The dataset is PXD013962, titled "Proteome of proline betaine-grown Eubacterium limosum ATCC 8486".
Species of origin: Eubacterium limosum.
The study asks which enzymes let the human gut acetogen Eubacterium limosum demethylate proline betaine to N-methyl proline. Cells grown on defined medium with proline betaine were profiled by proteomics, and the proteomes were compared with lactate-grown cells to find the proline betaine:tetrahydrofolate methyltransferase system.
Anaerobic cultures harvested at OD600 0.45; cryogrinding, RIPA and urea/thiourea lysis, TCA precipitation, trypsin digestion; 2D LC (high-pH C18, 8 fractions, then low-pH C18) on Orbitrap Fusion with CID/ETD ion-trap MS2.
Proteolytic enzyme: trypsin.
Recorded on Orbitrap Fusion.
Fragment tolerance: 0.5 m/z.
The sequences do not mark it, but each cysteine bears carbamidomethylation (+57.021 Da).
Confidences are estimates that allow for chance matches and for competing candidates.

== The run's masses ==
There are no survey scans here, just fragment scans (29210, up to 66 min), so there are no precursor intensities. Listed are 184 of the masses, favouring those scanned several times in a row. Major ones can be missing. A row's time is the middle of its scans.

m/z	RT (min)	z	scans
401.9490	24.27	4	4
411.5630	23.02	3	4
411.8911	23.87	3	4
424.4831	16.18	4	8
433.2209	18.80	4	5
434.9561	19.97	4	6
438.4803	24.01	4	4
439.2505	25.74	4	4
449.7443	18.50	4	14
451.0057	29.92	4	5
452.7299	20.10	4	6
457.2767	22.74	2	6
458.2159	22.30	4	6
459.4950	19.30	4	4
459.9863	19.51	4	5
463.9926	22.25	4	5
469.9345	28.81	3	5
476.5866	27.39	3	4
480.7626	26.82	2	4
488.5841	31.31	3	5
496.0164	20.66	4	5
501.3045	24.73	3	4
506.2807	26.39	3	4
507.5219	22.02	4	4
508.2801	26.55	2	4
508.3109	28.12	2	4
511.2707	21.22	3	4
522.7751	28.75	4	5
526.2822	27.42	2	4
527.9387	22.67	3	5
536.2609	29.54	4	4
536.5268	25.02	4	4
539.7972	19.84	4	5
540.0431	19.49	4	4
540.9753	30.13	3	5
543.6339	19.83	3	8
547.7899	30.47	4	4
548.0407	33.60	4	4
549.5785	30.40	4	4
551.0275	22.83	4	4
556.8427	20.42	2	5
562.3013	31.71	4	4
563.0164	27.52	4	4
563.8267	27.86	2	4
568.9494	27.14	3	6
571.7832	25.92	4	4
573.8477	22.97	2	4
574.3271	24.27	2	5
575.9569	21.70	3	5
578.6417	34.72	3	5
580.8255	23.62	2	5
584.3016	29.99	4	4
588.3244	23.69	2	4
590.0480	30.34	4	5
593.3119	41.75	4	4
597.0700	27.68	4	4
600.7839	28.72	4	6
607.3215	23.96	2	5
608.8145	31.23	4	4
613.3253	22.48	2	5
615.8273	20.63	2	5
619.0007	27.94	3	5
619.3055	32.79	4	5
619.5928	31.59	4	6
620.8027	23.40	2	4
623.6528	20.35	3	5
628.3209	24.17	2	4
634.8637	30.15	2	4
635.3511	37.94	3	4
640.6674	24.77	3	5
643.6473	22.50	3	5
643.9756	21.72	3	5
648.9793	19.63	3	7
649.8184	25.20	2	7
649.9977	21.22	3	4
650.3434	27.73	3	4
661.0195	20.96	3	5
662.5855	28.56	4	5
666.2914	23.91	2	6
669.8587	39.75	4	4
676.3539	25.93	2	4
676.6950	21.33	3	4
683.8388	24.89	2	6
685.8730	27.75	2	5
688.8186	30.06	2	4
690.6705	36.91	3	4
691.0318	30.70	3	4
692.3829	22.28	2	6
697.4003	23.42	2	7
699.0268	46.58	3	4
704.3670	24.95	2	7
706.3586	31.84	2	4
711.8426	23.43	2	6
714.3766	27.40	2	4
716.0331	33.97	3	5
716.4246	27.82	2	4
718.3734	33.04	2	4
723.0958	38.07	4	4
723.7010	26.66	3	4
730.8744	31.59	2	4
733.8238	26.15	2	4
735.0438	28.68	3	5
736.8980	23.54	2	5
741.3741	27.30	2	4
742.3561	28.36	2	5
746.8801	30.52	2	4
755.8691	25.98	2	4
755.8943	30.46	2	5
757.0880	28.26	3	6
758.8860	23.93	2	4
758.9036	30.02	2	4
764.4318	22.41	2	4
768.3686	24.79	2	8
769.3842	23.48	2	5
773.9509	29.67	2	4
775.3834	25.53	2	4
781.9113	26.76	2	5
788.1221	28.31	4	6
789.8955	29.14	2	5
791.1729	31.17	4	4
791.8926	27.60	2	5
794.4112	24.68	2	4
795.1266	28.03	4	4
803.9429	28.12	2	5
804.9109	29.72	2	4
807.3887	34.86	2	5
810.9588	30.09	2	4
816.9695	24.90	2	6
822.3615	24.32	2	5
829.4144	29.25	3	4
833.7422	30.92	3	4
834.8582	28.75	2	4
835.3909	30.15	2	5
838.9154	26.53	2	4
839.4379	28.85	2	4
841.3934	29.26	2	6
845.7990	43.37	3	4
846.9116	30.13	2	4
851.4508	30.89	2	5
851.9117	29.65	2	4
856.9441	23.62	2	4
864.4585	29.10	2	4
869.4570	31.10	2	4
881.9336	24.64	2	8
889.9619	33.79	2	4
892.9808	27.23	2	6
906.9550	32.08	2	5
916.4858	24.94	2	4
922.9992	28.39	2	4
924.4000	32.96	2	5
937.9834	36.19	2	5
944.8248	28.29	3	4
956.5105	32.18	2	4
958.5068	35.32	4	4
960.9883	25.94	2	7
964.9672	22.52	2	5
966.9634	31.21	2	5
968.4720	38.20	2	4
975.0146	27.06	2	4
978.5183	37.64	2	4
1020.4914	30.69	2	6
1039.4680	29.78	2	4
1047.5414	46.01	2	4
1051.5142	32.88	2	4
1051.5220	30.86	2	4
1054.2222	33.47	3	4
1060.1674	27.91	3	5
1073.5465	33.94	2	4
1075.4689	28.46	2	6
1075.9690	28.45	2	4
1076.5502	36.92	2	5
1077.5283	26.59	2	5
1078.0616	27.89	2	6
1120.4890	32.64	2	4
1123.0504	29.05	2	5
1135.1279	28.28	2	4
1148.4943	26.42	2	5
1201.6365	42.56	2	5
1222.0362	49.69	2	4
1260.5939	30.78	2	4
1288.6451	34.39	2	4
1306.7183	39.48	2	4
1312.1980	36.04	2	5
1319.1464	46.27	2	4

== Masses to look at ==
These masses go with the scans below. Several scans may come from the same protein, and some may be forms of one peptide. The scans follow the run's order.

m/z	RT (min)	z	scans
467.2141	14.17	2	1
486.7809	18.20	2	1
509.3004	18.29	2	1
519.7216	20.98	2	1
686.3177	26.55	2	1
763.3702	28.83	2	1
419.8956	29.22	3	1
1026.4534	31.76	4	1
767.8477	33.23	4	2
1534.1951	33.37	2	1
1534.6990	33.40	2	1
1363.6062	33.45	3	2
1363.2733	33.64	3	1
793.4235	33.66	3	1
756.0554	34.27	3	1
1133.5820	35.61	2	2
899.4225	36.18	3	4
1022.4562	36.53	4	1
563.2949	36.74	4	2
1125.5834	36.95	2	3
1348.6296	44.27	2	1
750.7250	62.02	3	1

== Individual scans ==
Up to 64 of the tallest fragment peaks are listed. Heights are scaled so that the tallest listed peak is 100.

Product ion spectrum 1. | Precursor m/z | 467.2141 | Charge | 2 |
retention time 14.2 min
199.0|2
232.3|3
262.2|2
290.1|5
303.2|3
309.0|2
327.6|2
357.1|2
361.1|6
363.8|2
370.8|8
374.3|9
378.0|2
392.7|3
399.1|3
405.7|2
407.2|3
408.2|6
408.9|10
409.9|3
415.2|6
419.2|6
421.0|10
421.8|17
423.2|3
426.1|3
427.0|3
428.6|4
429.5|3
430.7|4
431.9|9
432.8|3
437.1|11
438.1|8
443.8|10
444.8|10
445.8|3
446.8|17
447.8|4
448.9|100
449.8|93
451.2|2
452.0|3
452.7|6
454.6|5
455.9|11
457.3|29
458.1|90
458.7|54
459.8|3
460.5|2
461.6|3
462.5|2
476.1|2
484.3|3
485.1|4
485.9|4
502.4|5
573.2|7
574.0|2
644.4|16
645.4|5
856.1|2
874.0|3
Peptide call: CEAAQAAGR, very strong, 99%
Source protein: Acetyl-CoA acetyltransferase (B2M23_01195, A0AAC9QRC8)
Identified fragments:
303.2  y3 +AGR
374.3  y4 +A
573.2  y6 +AQ
644.4  y7 +A
290.1  b2 +CE
361.1  b3 +A
484.3  y5-H2O
458.1  parent-H2O 2+
645.4  y7 iso1

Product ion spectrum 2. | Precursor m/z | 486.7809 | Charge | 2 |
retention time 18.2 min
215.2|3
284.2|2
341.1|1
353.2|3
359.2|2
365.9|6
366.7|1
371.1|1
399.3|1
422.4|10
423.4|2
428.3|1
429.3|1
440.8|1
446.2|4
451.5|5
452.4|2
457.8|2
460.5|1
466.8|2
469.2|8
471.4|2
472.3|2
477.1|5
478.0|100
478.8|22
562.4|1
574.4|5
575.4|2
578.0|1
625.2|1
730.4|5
Peptide call: ELGVKPMAK, very strong, 98%
Source protein: Acetyl-CoA acetyltransferase (B2M23_01195, A0AAC9QRC8)
Identified fragments:
446.2  y4
574.4  y5 +K
730.4  y7 +GV
365.9  y7 2+
422.4  y8 2+ +L
215.2  a2
478.0  parent-H2O 2+
575.4  y5 iso1

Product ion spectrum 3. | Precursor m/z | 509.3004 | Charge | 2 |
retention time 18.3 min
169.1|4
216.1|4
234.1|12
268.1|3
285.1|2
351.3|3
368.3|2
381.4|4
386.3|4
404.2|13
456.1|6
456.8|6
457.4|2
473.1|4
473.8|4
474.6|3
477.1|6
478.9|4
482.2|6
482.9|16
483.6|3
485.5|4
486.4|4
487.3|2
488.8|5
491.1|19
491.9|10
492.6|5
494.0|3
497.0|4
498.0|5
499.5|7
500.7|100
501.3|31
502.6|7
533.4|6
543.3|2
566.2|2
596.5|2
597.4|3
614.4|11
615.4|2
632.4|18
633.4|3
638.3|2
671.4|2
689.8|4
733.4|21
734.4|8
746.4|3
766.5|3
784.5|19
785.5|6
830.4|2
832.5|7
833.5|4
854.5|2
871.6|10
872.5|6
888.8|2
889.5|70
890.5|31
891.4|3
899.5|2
Peptide call: KGVTVEGISK, very strong, 99%
Source protein: Acetyl-CoA acetyltransferase (B2M23_01195, A0AAC9QRC8)
Identified fragments:
234.1  y2 +SK
404.2  y4 +GI
533.4  y5 +E
632.4  y6 +V
733.4  y7 +T
832.5  y8 +V
889.5  y9 +G
485.5  b5
614.4  b6 +E
671.4  b7 +G
784.5  b8 +I
871.6  b9 +S
216.1  y2-H2O
169.1  b2-NH3
268.1  b3-NH3
368.3  b4-H2O
597.4  b6-NH3
766.5  b8-H2O
854.5  b9-NH3
500.7  parent-H2O 2+
633.4  y6 iso1
734.4  y7 iso1
785.5  b8 iso1
833.5  y8 iso1
890.5  y9 iso1

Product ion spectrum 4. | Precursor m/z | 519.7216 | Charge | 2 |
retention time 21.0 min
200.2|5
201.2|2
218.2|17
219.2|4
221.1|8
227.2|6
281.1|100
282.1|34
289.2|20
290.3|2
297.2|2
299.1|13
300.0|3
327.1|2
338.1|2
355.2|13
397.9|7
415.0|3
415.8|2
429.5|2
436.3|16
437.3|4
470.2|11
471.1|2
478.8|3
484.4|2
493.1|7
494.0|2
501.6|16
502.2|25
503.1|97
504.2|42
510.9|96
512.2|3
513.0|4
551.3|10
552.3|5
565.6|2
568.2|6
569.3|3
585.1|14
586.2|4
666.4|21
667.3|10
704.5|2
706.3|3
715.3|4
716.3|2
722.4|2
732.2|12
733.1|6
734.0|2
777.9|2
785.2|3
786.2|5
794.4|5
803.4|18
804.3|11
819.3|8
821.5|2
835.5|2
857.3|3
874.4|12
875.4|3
Peptide call: EDQDDFAAK, very strong, 99%
Source protein: Acetyl-CoA acetyltransferase (B2M23_01195, A0AAC9QRC8)
Identified fragments:
218.2  y2 +AK
289.2  y3 +A
436.3  y4 +F
551.3  y5 +D
666.4  y6 +D
794.4  y7 +Q
397.9  y7 2+
200.2  y2-H2O
227.2  b2-H2O
355.2  b3-H2O
470.2  b4-H2O
803.4  b7-H2O
874.4  b8-H2O
510.9  parent-H2O 2+
437.3  y4 iso1
552.3  y5 iso1
667.3  y6 iso1

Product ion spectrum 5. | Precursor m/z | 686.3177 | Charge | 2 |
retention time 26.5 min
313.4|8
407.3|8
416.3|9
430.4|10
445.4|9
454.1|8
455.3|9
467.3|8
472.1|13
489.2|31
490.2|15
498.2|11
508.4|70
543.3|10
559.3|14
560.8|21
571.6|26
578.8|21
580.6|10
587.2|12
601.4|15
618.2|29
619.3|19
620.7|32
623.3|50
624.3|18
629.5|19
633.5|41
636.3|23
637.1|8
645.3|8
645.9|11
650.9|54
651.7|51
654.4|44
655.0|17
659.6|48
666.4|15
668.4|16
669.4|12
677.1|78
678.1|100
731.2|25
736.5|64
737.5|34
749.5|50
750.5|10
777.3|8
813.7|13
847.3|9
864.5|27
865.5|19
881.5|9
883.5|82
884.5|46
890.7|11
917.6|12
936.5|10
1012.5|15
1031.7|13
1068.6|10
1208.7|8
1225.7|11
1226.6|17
Peptide call: MGDGQFIDTM(+15.99)IK, very strong, 99%
Source protein: Acetyl-CoA acetyltransferase (B2M23_01195, A0AAC9QRC8)
Identified fragments:
407.3  y3 +M(+15.99)IK
508.4  y4 +T
623.3  y5 +D
736.5  y6 +I
883.5  y7 +F
1068.6  y9 +GQ
489.2  b5
636.3  b6 +F
749.5  b7 +I
864.5  b8 +D
1225.7  b11 +TM(+15.99)I
472.1  b5-NH3
618.2  b6-H2O
1208.7  b11-NH3
677.1  parent-H2O 2+
624.3  y5 iso1
637.1  b6 iso1
737.5  y6 iso1
750.5  b7 iso1
884.5  y7 iso1

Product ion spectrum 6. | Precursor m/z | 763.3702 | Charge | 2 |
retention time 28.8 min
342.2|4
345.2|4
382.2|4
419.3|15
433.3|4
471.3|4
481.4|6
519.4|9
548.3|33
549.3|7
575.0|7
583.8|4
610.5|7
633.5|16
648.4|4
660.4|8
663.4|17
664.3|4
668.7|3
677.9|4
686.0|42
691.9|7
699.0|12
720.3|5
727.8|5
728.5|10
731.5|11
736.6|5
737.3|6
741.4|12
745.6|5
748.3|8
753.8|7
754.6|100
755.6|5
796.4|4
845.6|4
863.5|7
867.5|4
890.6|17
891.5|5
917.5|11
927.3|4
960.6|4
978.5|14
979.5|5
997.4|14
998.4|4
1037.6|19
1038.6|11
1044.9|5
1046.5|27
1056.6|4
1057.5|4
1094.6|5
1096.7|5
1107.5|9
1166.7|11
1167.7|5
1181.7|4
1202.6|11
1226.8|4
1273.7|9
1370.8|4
Peptide call: EMVEFKVDEFPR, very strong, 99%
Source protein: Acetyl-CoA acetyltransferase (B2M23_01195, A0AAC9QRC8)
Identified fragments:
419.3  y3 +FPR
548.3  y4 +E
663.4  y5 +D
890.6  y7 +KV
1037.6  y8 +F
519.4  y8 2+
1166.7  y9 +E
633.5  y10 2+ +V
699.0  y11 2+ +M
863.5  b7
978.5  b8 +D
1107.5  b9 +E
342.2  b3-H2O
471.3  b4-H2O
845.6  b7-H2O
960.6  b8-H2O
754.6  parent-H2O 2+
549.3  y4 iso1
664.3  y5 iso1
891.5  y7 iso1
979.5  b8 iso1
1038.6  y8 iso1
1167.7  y9 iso1

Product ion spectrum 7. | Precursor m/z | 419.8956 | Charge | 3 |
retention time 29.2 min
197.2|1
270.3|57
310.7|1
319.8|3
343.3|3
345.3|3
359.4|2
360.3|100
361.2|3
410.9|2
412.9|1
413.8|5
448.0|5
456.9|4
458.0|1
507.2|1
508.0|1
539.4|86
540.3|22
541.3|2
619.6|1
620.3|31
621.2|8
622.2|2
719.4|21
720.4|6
Peptide call: FDDEIVPVPVK, strong, 90%
Source protein: Acetyl-CoA acetyltransferase (B2M23_01195, A0AAC9QRC8)
Identified fragments:
343.3  y3 +PVK
539.4  y5 +PV
270.3  y5 2+
319.8  y6 2+ +V
507.2  b4
620.3  b5 +I
719.4  b6 +V
360.3  b6 2+
540.3  y5 iso1
621.2  b5 iso1
720.4  b6 iso1

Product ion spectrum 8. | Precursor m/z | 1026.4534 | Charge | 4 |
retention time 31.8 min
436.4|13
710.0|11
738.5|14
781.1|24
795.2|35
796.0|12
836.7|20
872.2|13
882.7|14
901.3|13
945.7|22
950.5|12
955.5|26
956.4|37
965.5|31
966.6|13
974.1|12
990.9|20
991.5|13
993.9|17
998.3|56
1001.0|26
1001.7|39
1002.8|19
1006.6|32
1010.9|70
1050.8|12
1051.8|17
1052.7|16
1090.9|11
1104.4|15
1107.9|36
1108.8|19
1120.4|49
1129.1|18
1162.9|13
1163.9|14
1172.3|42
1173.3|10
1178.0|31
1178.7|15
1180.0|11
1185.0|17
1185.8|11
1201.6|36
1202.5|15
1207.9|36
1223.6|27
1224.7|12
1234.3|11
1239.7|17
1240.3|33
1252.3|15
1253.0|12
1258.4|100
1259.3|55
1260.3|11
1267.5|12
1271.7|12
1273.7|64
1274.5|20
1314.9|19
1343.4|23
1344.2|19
Peptide call: DGLTDAFNHYHM(+15.99)GITAENVAEQYDVTREDQDDFAAK, very strong, 98%
Source protein: Acetyl-CoA acetyltransferase (B2M23_01195, A0AAC9QRC8)
Identified fragments:
436.4  y4
965.5  y16 2+
1001.0  y17 2+ +A
1050.8  y18 2+ +V
1107.9  y19 2+ +N
1172.3  y20 2+ +E
1207.9  y21 2+ +A
1258.4  y22 2+ +T
1314.9  y23 2+ +I
1343.4  y24 2+ +G
1201.6  y31 3+
1239.7  y32 3+ +D
1273.7  y33 3+ +T
1271.7  b11
710.0  b12 2+ +M(+15.99)
738.5  b13 2+ +G
795.2  b14 2+ +I
945.7  b17 2+ +TAE
1051.8  b19 2+ +NV
1185.0  b31 3+

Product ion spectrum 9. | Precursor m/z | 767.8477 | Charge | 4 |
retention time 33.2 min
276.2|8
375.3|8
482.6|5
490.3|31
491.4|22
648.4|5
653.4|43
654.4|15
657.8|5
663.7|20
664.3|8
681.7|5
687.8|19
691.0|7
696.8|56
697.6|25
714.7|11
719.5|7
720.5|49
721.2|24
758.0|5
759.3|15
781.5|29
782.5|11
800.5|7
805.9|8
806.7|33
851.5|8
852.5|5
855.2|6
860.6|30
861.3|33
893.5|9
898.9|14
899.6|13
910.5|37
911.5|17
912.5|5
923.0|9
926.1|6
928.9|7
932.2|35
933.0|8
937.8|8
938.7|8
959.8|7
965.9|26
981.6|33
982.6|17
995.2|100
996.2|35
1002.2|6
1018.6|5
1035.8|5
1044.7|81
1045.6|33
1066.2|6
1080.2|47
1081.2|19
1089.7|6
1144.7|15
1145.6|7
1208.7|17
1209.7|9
Peptide call: DGLTDAFN(+0.98)HYHMGITAENVAEQYDVTR, weak, 55%; DGLTDAFNHYHMGITAEN(+0.98)VAEQYDVTR, very weak, 15%
Too few site-determining ions to place the modification firmly.
Source protein: Acetyl-CoA acetyltransferase (B2M23_01195, A0AAC9QRC8), if the peptide is right
Identified fragments (first sequence):
276.2  y2 +TR
375.3  y3 +V
490.3  y4 +D
653.4  y5 +Y
781.5  y6 +Q
910.5  y7 +E
981.6  y8 +A
995.2  b18 2+
663.7  b18 3+
1044.7  b19 2+ +V
696.8  b19 3+
1080.2  b20 2+ +A
1144.7  b21 2+ +E
1208.7  b22 2+ +Q
860.6  b23 3+ +Y
932.2  b25 3+ +DV
893.5  y7-NH3
720.5  b7 or b20 3+
898.9  y16 2+ or b24 3+
654.4  y5 iso1
782.5  y6 iso1
911.5  y7 iso1
982.6  y8 iso1

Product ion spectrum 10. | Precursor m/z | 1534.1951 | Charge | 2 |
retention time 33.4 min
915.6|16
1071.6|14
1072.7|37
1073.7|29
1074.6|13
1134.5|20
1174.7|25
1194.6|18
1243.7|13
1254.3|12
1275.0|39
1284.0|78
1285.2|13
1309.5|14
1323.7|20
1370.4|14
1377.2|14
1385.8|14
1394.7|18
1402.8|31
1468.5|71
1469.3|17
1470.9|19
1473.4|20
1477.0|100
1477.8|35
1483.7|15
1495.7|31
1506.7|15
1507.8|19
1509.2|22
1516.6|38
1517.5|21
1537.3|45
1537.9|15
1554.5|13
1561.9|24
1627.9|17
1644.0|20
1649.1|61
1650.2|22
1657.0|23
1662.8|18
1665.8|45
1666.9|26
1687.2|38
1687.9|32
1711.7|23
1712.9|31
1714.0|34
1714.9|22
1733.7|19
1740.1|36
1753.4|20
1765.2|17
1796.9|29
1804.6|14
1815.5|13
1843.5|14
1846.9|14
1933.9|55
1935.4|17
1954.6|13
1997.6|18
Peptide call: DGLTDAFNHYHMGITAENVAEQYDVTR, strong, 90%
Source protein: Acetyl-CoA acetyltransferase (B2M23_01195, A0AAC9QRC8)
Identified fragments:
1194.6  y10
1323.7  y11 +E
1394.7  y12 +A
1495.7  y13 +T
1665.8  y15 +GI
1796.9  y16 +M
1933.9  y17 +H
1174.7  y20 2+ +NHY
1284.0  y22 2+ +AF
1477.0  y26 2+
1134.5  b10
1402.8  b12 +HM
1243.7  a11
1666.9  y15 iso1

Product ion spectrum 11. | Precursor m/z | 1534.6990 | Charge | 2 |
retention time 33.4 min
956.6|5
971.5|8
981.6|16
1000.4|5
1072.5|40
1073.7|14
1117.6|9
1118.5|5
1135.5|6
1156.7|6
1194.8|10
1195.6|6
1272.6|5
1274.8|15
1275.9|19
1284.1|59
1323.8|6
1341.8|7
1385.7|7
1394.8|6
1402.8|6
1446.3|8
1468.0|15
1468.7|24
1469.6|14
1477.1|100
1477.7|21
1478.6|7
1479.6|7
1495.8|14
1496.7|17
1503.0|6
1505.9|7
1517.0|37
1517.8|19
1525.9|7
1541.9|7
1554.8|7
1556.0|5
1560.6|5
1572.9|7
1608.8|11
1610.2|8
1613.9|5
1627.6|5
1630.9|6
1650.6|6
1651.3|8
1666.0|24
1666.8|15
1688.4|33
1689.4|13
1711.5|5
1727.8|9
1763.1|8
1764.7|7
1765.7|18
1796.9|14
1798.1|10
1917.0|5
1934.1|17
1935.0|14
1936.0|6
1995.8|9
Peptide call: DGLTDAFNHYHMGITAENVAEQYDVTR as its M+1 isotope, moderate, 70%; DGLTDAFN(+0.98)HYHMGITAENVAEQYDVTR, very weak, 15%
Deamidation and a 13C precursor both add about 1 Da.
Source protein: Acetyl-CoA acetyltransferase (B2M23_01195, A0AAC9QRC8)
Identified fragments (first sequence):
981.6  y8
1194.8  y10 +NV
1323.8  y11 +E
1394.8  y12 +A
1495.8  y13 +T
1608.8  y14 +I
1666.0  y15 +G
1796.9  y16 +M
1934.1  y17 +H
1477.1  y26 2+
971.5  b9
1402.8  b12 +YHM
1572.9  b14 +GI
1477.7  y13-H2O
1917.0  y17-NH3
1274.8  y22-H2O 2+
1468.0  y26-H2O 2+
1385.7  b12-NH3
1554.8  b14-H2O
1727.8  b16-NH3
1117.6  b10-NH3 or y19 2+
1195.6  y10 iso1
1478.6  y13-H2O iso1
1556.0  b14-H2O iso1
1666.8  y15 iso1
1798.1  y16 iso1
1935.0  y17 iso1

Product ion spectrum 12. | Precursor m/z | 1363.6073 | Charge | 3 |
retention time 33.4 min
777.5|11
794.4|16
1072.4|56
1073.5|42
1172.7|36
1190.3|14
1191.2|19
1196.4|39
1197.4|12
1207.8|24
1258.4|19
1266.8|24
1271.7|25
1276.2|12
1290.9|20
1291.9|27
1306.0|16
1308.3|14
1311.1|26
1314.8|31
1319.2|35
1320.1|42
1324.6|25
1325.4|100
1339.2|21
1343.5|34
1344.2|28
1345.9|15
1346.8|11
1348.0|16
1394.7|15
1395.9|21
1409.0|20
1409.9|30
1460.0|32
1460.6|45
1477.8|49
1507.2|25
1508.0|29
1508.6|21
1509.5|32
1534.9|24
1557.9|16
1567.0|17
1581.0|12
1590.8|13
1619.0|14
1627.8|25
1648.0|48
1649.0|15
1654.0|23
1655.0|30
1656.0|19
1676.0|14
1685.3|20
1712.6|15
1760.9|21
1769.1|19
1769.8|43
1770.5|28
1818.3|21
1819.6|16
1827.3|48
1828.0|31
Peptide call: DGLTDAFNHYHMGITAENVAEQYDVTREDQDDFAAK as its M+2 isotope, weak, 50%; DGLTDAFNHYHMGITAEN(+0.98)VAEQYDVTREDQDDFAAK as its M+1 isotope, very weak, 30%; DGLTDAFNHYHMGITAENVAEQ(+0.98)YDVTREDQDDFAAK as its M+1 isotope, very weak, 10%
Deamidation and a 13C precursor both add about 1 Da.
Source protein: Acetyl-CoA acetyltransferase (B2M23_01195, A0AAC9QRC8)
Identified fragments (first sequence):
794.4  y7
1394.7  y12
1509.5  y13 +D
1207.8  y21 2+
1258.4  y22 2+ +T
1314.8  y23 2+ +I
1343.5  y24 2+ +G
1409.0  y25 2+ +M
1271.7  b11
1460.0  b13 +MG
1769.1  b31 2+
1290.9  b34 3+ +DFA
777.5  y7-NH3
1581.0  b28-H2O 2+

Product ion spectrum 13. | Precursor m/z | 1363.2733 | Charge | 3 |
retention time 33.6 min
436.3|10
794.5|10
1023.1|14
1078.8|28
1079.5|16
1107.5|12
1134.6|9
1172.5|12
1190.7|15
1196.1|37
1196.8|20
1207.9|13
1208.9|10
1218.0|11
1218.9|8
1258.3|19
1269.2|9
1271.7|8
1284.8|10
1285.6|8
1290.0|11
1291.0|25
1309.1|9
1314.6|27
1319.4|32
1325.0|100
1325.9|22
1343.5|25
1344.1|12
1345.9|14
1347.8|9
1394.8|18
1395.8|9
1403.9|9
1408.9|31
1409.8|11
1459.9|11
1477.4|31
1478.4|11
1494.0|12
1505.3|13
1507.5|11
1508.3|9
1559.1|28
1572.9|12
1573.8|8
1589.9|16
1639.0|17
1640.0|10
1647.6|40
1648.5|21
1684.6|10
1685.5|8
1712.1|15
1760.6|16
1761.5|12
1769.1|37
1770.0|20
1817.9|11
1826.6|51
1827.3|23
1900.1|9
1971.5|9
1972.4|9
Peptide call: DGLTDAFNHYHMGITAEN(+0.98)VAEQYDVTREDQDDFAAK, very weak, 35%; DGLTDAFNHYHMGITAENVAEQ(+0.98)YDVTREDQDDFAAK, very weak, 25%; DGLTDAFNHYHMGITAENVAEQYDVTREDQDDFAAK as its M+1 isotope, very weak, 20%
Deamidation and a 13C precursor both add about 1 Da.
Source protein: Acetyl-CoA acetyltransferase (B2M23_01195, A0AAC9QRC8)
Identified fragments (first sequence):
436.3  y4
794.5  y7 +QDD
1394.8  y12
1172.5  y20 2+
1207.9  y21 2+ +A
1343.5  y24 2+ +GIT
1408.9  y25 2+ +M
1477.4  y26 2+ +H
1559.1  y27 2+ +Y
1684.6  y29 2+ +NH
1196.1  y31 3+ +AF
1325.0  y35 3+
1134.6  b10
1271.7  b11 +H
1290.0  b23 2+
1347.8  b24 2+ +D
1647.6  b29 2+
1712.1  b30 2+ +Q
1769.1  b31 2+ +D
1826.6  b32 2+ +D
1900.1  b33 2+ +F
1291.0  b34 3+ +A
1971.5  b35 2+ +A
1639.0  b29-H2O 2+
1817.9  b32-H2O 2+
1395.8  y12 iso1

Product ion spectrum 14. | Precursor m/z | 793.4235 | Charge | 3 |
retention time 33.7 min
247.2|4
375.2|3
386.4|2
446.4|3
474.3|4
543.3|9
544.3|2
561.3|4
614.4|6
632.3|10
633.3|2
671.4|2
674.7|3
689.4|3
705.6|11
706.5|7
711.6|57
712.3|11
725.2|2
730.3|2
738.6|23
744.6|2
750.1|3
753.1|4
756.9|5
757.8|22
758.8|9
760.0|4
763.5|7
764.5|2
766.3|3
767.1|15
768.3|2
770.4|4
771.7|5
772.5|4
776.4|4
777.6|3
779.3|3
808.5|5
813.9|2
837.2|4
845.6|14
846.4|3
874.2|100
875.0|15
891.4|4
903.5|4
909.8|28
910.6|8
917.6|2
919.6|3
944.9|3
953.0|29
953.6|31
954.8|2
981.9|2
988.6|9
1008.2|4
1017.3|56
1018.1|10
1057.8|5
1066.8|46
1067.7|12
Peptide call: FVVGASAGVDPSIMGVGPIFSSRK, strong, 90%
Source protein: Acetyl-CoA acetyltransferase (B2M23_01195, A0AAC9QRC8)
Identified fragments:
891.4  y8
738.6  y14 2+
845.6  y16 2+ +VD
874.2  y17 2+ +G
909.8  y18 2+ +A
953.0  y19 2+ +S
988.6  y20 2+ +A
1017.3  y21 2+ +G
1066.8  y22 2+ +V
711.6  y22 3+
247.2  b2 +FV
474.3  b5 +VGA
561.3  b6 +S
632.3  b7 +A
689.4  b8 +G
903.5  b10 +VD
705.6  y22-H2O 3+
543.3  b6-H2O
614.4  b7-H2O
671.4  b8-H2O
770.4  b9-H2O
633.3  b7 iso1

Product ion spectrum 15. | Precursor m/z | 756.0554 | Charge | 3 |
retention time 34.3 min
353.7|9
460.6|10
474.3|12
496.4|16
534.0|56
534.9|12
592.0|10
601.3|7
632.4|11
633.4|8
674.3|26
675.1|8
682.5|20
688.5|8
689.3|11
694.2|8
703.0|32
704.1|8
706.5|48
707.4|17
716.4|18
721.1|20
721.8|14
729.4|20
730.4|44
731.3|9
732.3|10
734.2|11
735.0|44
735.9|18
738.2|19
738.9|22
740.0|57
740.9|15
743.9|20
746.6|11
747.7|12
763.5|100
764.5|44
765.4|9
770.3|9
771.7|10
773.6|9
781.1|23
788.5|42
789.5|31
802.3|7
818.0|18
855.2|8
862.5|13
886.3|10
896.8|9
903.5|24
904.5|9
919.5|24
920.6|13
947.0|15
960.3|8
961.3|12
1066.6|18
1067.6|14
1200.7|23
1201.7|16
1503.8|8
Compared with scan 14, the neutral mass is about 112.10 Da lighter. Recurring here: scan 14's b5, b7, b8 and b10. Shifted by that mass, divided by the ion's charge: scan 14's y14 2+ to 682.5 (y13 2+ here), y17 2+ to 818.0 (y16 2+ here), y21 2+ to 961.3 (y20 2+ here).
Peptide call: FVVGASAGVDPSIM(+15.99)GVGPIFSSR, very strong, 99%
Source protein: Acetyl-CoA acetyltransferase (B2M23_01195, A0AAC9QRC8)
Identified fragments:
496.4  y4
706.5  y6 +PI
353.7  y6 2+
763.5  y7 +G
862.5  y8 +V
919.5  y9 +G
460.6  y9 2+
1066.6  y10 +M(+15.99)
534.0  y10 2+
682.5  y13 2+ +PSI
740.0  y14 2+ +D
818.0  y16 2+ +GV
961.3  y20 2+
474.3  b5
632.4  b7 +SA
689.3  b8 +G
788.5  b9 +V
903.5  b10 +D
1200.7  b13 +PSI
601.3  b13 2+
674.3  b14 2+ +M(+15.99)
703.0  b15 2+ +G
1503.8  b16 +V
886.3  b19 2+ +GPI
688.5  y6-H2O
592.0  b13-H2O 2+
707.4  y6 iso1
764.5  y7 iso1
904.5  b10 iso1
920.6  y9 iso1
1067.6  y10 iso1
1201.7  b13 iso1

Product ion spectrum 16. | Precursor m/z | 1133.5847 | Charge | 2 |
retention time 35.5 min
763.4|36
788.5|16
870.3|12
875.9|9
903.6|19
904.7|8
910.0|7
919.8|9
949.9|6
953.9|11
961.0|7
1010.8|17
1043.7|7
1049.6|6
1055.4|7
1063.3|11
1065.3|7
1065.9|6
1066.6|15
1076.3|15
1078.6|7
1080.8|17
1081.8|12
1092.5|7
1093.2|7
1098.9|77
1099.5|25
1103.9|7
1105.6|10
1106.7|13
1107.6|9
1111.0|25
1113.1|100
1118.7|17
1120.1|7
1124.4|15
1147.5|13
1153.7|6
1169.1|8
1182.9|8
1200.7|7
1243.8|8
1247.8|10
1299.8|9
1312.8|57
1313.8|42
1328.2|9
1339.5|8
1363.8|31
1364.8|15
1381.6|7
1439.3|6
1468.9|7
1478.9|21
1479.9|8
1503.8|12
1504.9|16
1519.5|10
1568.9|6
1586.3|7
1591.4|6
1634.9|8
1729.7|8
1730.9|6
Same neutral mass as scan 15, in a different charge state. Recurring here: scan 15's b9, b10, b13, b16, y7, y10 and y20 2+.
Peptide call: FVVGASAGVDPSIM(+15.99)GVGPIFSSR, strong, 90%
Source protein: Acetyl-CoA acetyltransferase (B2M23_01195, A0AAC9QRC8)
Identified fragments:
763.4  y7
1066.6  y10 +M(+15.99)GV
1363.8  y13 +PSI
1478.9  y14 +D
1634.9  y16 +GV
961.0  y20 2+
1010.8  y21 2+ +V
788.5  b9
903.6  b10 +D
1200.7  b13 +PSI
1503.8  b16 +M(+15.99)GV
1049.6  y10-NH3
904.7  b10 iso1
1364.8  y13 iso1
1479.9  y14 iso1

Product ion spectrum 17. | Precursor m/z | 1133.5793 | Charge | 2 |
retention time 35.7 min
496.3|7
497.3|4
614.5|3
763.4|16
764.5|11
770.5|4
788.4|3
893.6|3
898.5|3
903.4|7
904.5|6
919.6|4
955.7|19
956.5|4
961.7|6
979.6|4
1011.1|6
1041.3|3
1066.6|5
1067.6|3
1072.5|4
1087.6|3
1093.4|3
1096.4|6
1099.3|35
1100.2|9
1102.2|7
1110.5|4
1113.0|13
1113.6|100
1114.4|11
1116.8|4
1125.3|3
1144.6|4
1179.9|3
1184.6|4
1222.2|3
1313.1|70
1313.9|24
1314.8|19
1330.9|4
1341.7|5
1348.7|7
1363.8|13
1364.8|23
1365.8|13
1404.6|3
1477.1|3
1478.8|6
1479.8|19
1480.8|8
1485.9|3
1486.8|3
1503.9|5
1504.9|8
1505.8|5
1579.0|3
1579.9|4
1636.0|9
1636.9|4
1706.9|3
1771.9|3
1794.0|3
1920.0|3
Same neutral mass as scan 15, in a different charge state. The peaks in common include that scan's b9, b10, b16, y4, y7, y9 and y10.
Peptide call: FVVGASAGVDPSIM(+15.99)GVGPIFSSR, strong, 90%
Source protein: Acetyl-CoA acetyltransferase (B2M23_01195, A0AAC9QRC8)
Identified fragments:
496.3  y4
763.4  y7 +GPI
919.6  y9 +GV
1066.6  y10 +M(+15.99)
1363.8  y13 +PSI
1478.8  y14 +D
788.4  b9
903.4  b10 +D
1087.6  b12 +PS
1404.6  b15 +IM(+15.99)G
1503.9  b16 +V
614.5  b7-H2O
770.5  b9-H2O
1485.9  b16-H2O
1067.6  y10 iso1

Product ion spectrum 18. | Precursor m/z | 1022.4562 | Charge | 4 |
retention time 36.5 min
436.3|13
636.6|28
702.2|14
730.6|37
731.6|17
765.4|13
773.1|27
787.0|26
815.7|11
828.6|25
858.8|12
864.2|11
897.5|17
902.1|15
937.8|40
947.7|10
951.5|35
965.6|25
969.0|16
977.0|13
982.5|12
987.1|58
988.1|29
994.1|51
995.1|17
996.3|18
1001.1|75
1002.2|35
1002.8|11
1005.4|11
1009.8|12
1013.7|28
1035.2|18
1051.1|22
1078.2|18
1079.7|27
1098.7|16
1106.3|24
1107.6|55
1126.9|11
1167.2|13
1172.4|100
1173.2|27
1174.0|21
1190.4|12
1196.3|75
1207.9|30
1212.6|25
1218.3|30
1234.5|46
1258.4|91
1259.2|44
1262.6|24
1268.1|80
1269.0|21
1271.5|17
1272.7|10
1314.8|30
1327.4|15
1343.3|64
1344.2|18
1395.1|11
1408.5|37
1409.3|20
Compared with scan 8, the neutral mass is about 15.99 Da lighter. Shared peaks include scan 8's b11, y4, y17 2+, y19 2+, y22 2+, y23 2+ and y24 2+. Shifted by that mass, divided by the ion's charge: that scan's b13 2+ to 730.6, b14 2+ to 787.0, b17 2+ to 937.8, y31 3+ to 1196.3, y32 3+ to 1234.5.
Peptide call: DGLTDAFNHYHMGITAENVAEQYDVTREDQDDFAAK, strong, 90%
Source protein: Acetyl-CoA acetyltransferase (B2M23_01195, A0AAC9QRC8)
Identified fragments:
436.3  y4
1001.1  y17 2+
1107.6  y19 2+ +NV
1258.4  y22 2+ +TAE
1314.8  y23 2+ +I
1343.3  y24 2+ +G
1408.5  y25 2+ +M
1196.3  y31 3+
1234.5  y32 3+ +D
1268.1  y33 3+ +T
1271.5  b11
636.6  b11 2+
730.6  b13 2+ +MG
787.0  b14 2+ +I
937.8  b17 2+ +TAE
1079.7  b20 2+ +NVA
1035.2  b19-H2O 2+
702.2  b12 2+ or b7-H2O
965.6  y16 2+ or b26 3+
1098.7  b29 3+ or y19-H2O 2+
1172.4  y20 2+ or y30 3+
1207.9  y21 2+ or b22 2+

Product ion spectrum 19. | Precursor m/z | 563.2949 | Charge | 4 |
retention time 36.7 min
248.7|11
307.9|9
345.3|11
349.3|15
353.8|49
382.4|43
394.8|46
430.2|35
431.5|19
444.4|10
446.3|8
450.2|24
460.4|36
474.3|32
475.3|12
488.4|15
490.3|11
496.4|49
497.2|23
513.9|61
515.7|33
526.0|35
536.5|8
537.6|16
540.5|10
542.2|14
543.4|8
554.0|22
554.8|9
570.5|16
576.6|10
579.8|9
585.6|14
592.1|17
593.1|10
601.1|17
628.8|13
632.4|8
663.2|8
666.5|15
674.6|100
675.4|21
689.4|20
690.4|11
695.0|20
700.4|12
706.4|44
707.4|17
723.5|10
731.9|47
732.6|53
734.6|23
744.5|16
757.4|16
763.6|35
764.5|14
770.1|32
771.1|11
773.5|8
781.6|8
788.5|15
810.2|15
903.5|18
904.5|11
Relative to scan 17, the neutral mass is about 15.99 Da lighter. Recurring here: scan 17's b9, b10, y4 and y7.
Peptide call: FVVGASAGVDPSIMGVGPIFSSR, very strong, 99%
Source protein: Acetyl-CoA acetyltransferase (B2M23_01195, A0AAC9QRC8)
Identified fragments:
349.3  y3 +SSR
496.4  y4 +F
706.4  y6 +PI
353.8  y6 2+
763.6  y7 +G
382.4  y7 2+
460.4  y9 2+ +GV
526.0  y10 2+ +M
674.6  y13 2+ +PSI
731.9  y14 2+ +D
781.6  y15 2+ +V
810.2  y16 2+ +G
474.3  b5
632.4  b7 +SA
689.4  b8 +G
788.5  b9 +V
903.5  b10 +D
601.1  b13 2+ +PSI
666.5  b14 2+ +M
695.0  b15 2+ +G
744.5  b16 2+ +V
446.3  a5
475.3  b5 iso1
690.4  b8 iso1
707.4  y6 iso1
764.5  y7 iso1
904.5  b10 iso1

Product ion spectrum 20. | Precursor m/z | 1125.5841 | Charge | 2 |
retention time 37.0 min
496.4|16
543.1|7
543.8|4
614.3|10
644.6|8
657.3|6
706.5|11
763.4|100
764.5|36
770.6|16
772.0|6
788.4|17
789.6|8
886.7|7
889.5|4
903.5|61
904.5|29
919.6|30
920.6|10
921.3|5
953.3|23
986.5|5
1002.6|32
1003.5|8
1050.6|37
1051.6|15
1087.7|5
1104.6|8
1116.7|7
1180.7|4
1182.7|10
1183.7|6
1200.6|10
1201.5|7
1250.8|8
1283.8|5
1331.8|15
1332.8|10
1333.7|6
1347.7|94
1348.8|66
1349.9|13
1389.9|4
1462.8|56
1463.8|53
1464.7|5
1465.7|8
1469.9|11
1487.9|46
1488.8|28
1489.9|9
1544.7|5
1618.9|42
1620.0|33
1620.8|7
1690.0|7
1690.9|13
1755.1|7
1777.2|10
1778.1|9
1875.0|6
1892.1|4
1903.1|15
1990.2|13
The same neutral mass as scan 19, at another charge and at about the same time. Shared peaks include scan 19's b9, b10, y4, y6 and y7.
Peptide call: FVVGASAGVDPSIMGVGPIFSSR, very strong, 99%
Source protein: Acetyl-CoA acetyltransferase (B2M23_01195, A0AAC9QRC8)
Identified fragments:
496.4  y4
706.5  y6 +PI
763.4  y7 +G
919.6  y9 +GV
1050.6  y10 +M
1250.8  y12 +SI
1347.7  y13 +P
1462.8  y14 +D
1618.9  y16 +GV
1690.0  y17 +A
953.3  y20 2+ +GAS
1002.6  y21 2+ +V
788.4  b9
903.5  b10 +D
1087.7  b12 +PS
1200.6  b13 +I
1331.8  b14 +M
1487.9  b16 +GV
1755.1  b19 +GPI
614.3  b7-H2O
770.6  b9-H2O
1182.7  b13-H2O
1469.9  b16-H2O
1116.7  parent-H2O 2+
764.5  y7 iso1
789.6  b9 iso1
904.5  b10 iso1
920.6  y9 iso1
1051.6  y10 iso1
1183.7  b13-H2O iso1
1201.5  b13 iso1
1332.8  b14 iso1
1348.8  y13 iso1
1463.8  y14 iso1
1488.8  b16 iso1
1620.0  y16 iso1

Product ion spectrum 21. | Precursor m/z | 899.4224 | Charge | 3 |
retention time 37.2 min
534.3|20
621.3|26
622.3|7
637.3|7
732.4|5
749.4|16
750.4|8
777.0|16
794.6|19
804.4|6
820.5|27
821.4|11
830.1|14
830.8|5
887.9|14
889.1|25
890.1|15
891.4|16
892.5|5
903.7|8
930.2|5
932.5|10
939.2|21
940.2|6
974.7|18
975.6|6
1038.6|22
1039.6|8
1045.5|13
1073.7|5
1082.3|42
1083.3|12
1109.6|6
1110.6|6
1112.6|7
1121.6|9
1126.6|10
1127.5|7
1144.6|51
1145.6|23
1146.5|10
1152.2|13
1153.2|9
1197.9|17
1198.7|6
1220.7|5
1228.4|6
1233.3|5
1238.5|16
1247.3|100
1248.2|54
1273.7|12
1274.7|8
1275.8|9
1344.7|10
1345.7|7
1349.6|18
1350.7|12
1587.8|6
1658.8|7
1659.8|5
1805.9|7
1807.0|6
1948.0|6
Peptide call: AGLTIDDMDLVEANEAFAAQSCAVGK, very strong, 99%
Source protein: Acetyl-CoA acetyltransferase (B2M23_01195, A0AAC9QRC8)
Identified fragments:
534.3  y5
621.3  y6 +S
749.4  y7 +Q
820.5  y8 +A
891.4  y9 +A
1109.6  y11 +AF
777.0  y15 2+
1228.4  y23 2+
932.5  b9
1045.5  b10 +L
1144.6  b11 +V
1273.7  b12 +E
637.3  b12 2+
1344.7  b13 +A
1587.8  b15 +NE
794.6  b15 2+
1658.8  b16 +A
830.1  b16 2+
1805.9  b17 +F
903.7  b17 2+
939.2  b18 2+ +A
1948.0  b19 +A
974.7  b19 2+
1082.3  b21 2+ +QS
1197.9  b23 2+ +CA
1247.3  b24 2+ +V
732.4  y7-NH3
1220.7  y12-H2O
1126.6  b11-H2O
930.2  b18-H2O 2+
1038.6  b20 2+ or y10
1275.8  b25 2+ or y24-H2O 2+
622.3  y6 iso1
750.4  y7 iso1
821.4  y8 iso1
892.5  y9 iso1
1127.5  b11-H2O iso1
1145.6  b11 iso1
1274.7  b12 iso1
1345.7  b13 iso1
1659.8  b16 iso1
1807.0  b17 iso1

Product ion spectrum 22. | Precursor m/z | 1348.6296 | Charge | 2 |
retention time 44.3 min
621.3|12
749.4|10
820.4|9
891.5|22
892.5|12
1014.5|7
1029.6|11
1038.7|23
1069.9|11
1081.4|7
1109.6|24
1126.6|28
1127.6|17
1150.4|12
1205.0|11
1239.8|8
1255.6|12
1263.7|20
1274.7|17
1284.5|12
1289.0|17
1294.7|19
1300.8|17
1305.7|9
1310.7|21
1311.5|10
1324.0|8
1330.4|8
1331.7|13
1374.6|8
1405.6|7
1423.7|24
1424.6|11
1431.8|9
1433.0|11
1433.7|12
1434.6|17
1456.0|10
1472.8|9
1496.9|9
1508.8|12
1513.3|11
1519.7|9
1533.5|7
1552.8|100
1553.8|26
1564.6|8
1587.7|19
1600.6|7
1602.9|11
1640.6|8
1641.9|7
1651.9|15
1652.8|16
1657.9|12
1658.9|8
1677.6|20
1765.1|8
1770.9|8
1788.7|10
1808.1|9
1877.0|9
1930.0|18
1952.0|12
Same neutral mass as scan 21, at another charge, but 7 min later. Shared peaks include scan 21's b15, y6, y7, y8, y9 and y11.
Peptide call: AGLTIDDMDLVEANEAFAAQSCAVGK, strong, 90%
Source protein: Acetyl-CoA acetyltransferase (B2M23_01195, A0AAC9QRC8)
Identified fragments:
621.3  y6
749.4  y7 +Q
820.4  y8 +A
891.5  y9 +A
1038.7  y10 +F
1109.6  y11 +A
1423.7  y14 +ANE
1552.8  y15 +E
1651.9  y16 +V
1765.1  y17 +L
1587.7  b15
1877.0  b18 +AFA
1405.6  y14-H2O
1126.6  b11-H2O
1255.6  b12-H2O
1641.9  b16-NH3
1930.0  b19-H2O
892.5  y9 iso1
1127.6  b11-H2O iso1
1424.6  y14 iso1
1553.8  y15 iso1
1652.8  y16 iso1

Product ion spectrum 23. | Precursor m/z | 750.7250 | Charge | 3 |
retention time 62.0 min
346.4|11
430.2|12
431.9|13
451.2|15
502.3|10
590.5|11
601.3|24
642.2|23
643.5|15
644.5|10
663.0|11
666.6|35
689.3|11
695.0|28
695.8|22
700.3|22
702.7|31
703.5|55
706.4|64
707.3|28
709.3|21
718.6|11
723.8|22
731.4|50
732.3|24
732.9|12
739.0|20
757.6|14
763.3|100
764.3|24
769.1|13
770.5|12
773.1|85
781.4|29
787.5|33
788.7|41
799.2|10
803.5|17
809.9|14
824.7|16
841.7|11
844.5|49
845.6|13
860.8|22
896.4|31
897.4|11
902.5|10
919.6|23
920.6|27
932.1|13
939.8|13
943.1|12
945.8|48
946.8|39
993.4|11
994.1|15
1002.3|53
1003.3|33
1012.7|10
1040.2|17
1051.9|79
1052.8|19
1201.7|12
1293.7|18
Same neutral mass as scan 20, at another charge, but 25 min later. Shared peaks include scan 20's b9, y6, y7, y9 and y21 2+.
Peptide call: FVVGASAGVDPSIMGVGPIFSSR, very strong, 99%
Source protein: Acetyl-CoA acetyltransferase (B2M23_01195, A0AAC9QRC8)
Identified fragments:
706.4  y6
763.3  y7 +G
431.9  y8 2+ +V
919.6  y9 +G
781.4  y15 2+
809.9  y16 2+ +G
1002.3  y21 2+
1051.9  y22 2+ +V
346.4  b3 +FVV
788.7  b9
666.6  b14 2+
695.0  b15 2+ +G
773.1  b17 2+ +VG
902.5  y9-NH3
770.5  b9-H2O
707.3  y6 iso1
764.3  y7 iso1

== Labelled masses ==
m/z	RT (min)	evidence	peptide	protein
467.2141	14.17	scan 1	CEAAQAAGR	Acetyl-CoA acetyltransferase (A0AAC9QRC8)
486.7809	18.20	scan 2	ELGVKPMAK	Acetyl-CoA acetyltransferase (A0AAC9QRC8)
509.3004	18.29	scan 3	KGVTVEGISK	Acetyl-CoA acetyltransferase (A0AAC9QRC8)
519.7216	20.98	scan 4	EDQDDFAAK	Acetyl-CoA acetyltransferase (A0AAC9QRC8)
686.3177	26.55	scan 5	MGDGQFIDTM(+15.99)IK	Acetyl-CoA acetyltransferase (A0AAC9QRC8)
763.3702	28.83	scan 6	EMVEFKVDEFPR	Acetyl-CoA acetyltransferase (A0AAC9QRC8)
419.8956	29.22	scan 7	FDDEIVPVPVK	Acetyl-CoA acetyltransferase (A0AAC9QRC8)
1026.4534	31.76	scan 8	DGLTDAFNHYHM(+15.99)GITAENVAEQYDVTREDQDDFAAK	Acetyl-CoA acetyltransferase (A0AAC9QRC8)
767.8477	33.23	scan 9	DGLTDAFN(+0.98)HYHMGITAENVAEQYDVTR (uncertain)	Acetyl-CoA acetyltransferase (A0AAC9QRC8), if the peptide is right
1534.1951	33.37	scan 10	DGLTDAFNHYHMGITAENVAEQYDVTR	Acetyl-CoA acetyltransferase (A0AAC9QRC8)
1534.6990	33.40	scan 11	DGLTDAFNHYHMGITAENVAEQYDVTR as its M+1 isotope (uncertain)	Acetyl-CoA acetyltransferase (A0AAC9QRC8)
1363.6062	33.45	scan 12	DGLTDAFNHYHMGITAENVAEQYDVTREDQDDFAAK as its M+2 isotope (uncertain)	Acetyl-CoA acetyltransferase (A0AAC9QRC8)
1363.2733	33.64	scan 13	DGLTDAFNHYHMGITAEN(+0.98)VAEQYDVTREDQDDFAAK (uncertain)	Acetyl-CoA acetyltransferase (A0AAC9QRC8)
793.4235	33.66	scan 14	FVVGASAGVDPSIMGVGPIFSSRK	Acetyl-CoA acetyltransferase (A0AAC9QRC8)
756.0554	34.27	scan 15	FVVGASAGVDPSIM(+15.99)GVGPIFSSR	Acetyl-CoA acetyltransferase (A0AAC9QRC8)
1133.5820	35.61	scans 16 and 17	FVVGASAGVDPSIM(+15.99)GVGPIFSSR	Acetyl-CoA acetyltransferase (A0AAC9QRC8)
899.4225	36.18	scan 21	AGLTIDDMDLVEANEAFAAQSCAVGK	Acetyl-CoA acetyltransferase (A0AAC9QRC8)
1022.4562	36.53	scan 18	DGLTDAFNHYHMGITAENVAEQYDVTREDQDDFAAK	Acetyl-CoA acetyltransferase (A0AAC9QRC8)
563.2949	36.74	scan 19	FVVGASAGVDPSIMGVGPIFSSR	Acetyl-CoA acetyltransferase (A0AAC9QRC8)
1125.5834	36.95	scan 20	FVVGASAGVDPSIMGVGPIFSSR	Acetyl-CoA acetyltransferase (A0AAC9QRC8)
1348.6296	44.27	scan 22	AGLTIDDMDLVEANEAFAAQSCAVGK	Acetyl-CoA acetyltransferase (A0AAC9QRC8)
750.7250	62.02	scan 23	FVVGASAGVDPSIMGVGPIFSSR	Acetyl-CoA acetyltransferase (A0AAC9QRC8)

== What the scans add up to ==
- Scans 1, 2, 3, 4, 5, 6, 7, 8, 10, 11, 12, 13, 14, 15, 16, 17, 18, 19, 20, 21, 22 and 23: 12 peptides of Acetyl-CoA acetyltransferase (B2M23_01195, A0AAC9QRC8). These scans cover residues 135-182, 187-206, 210-231, 267-299 and 304-329 of its 393 residues. Scan 9 may belong here too.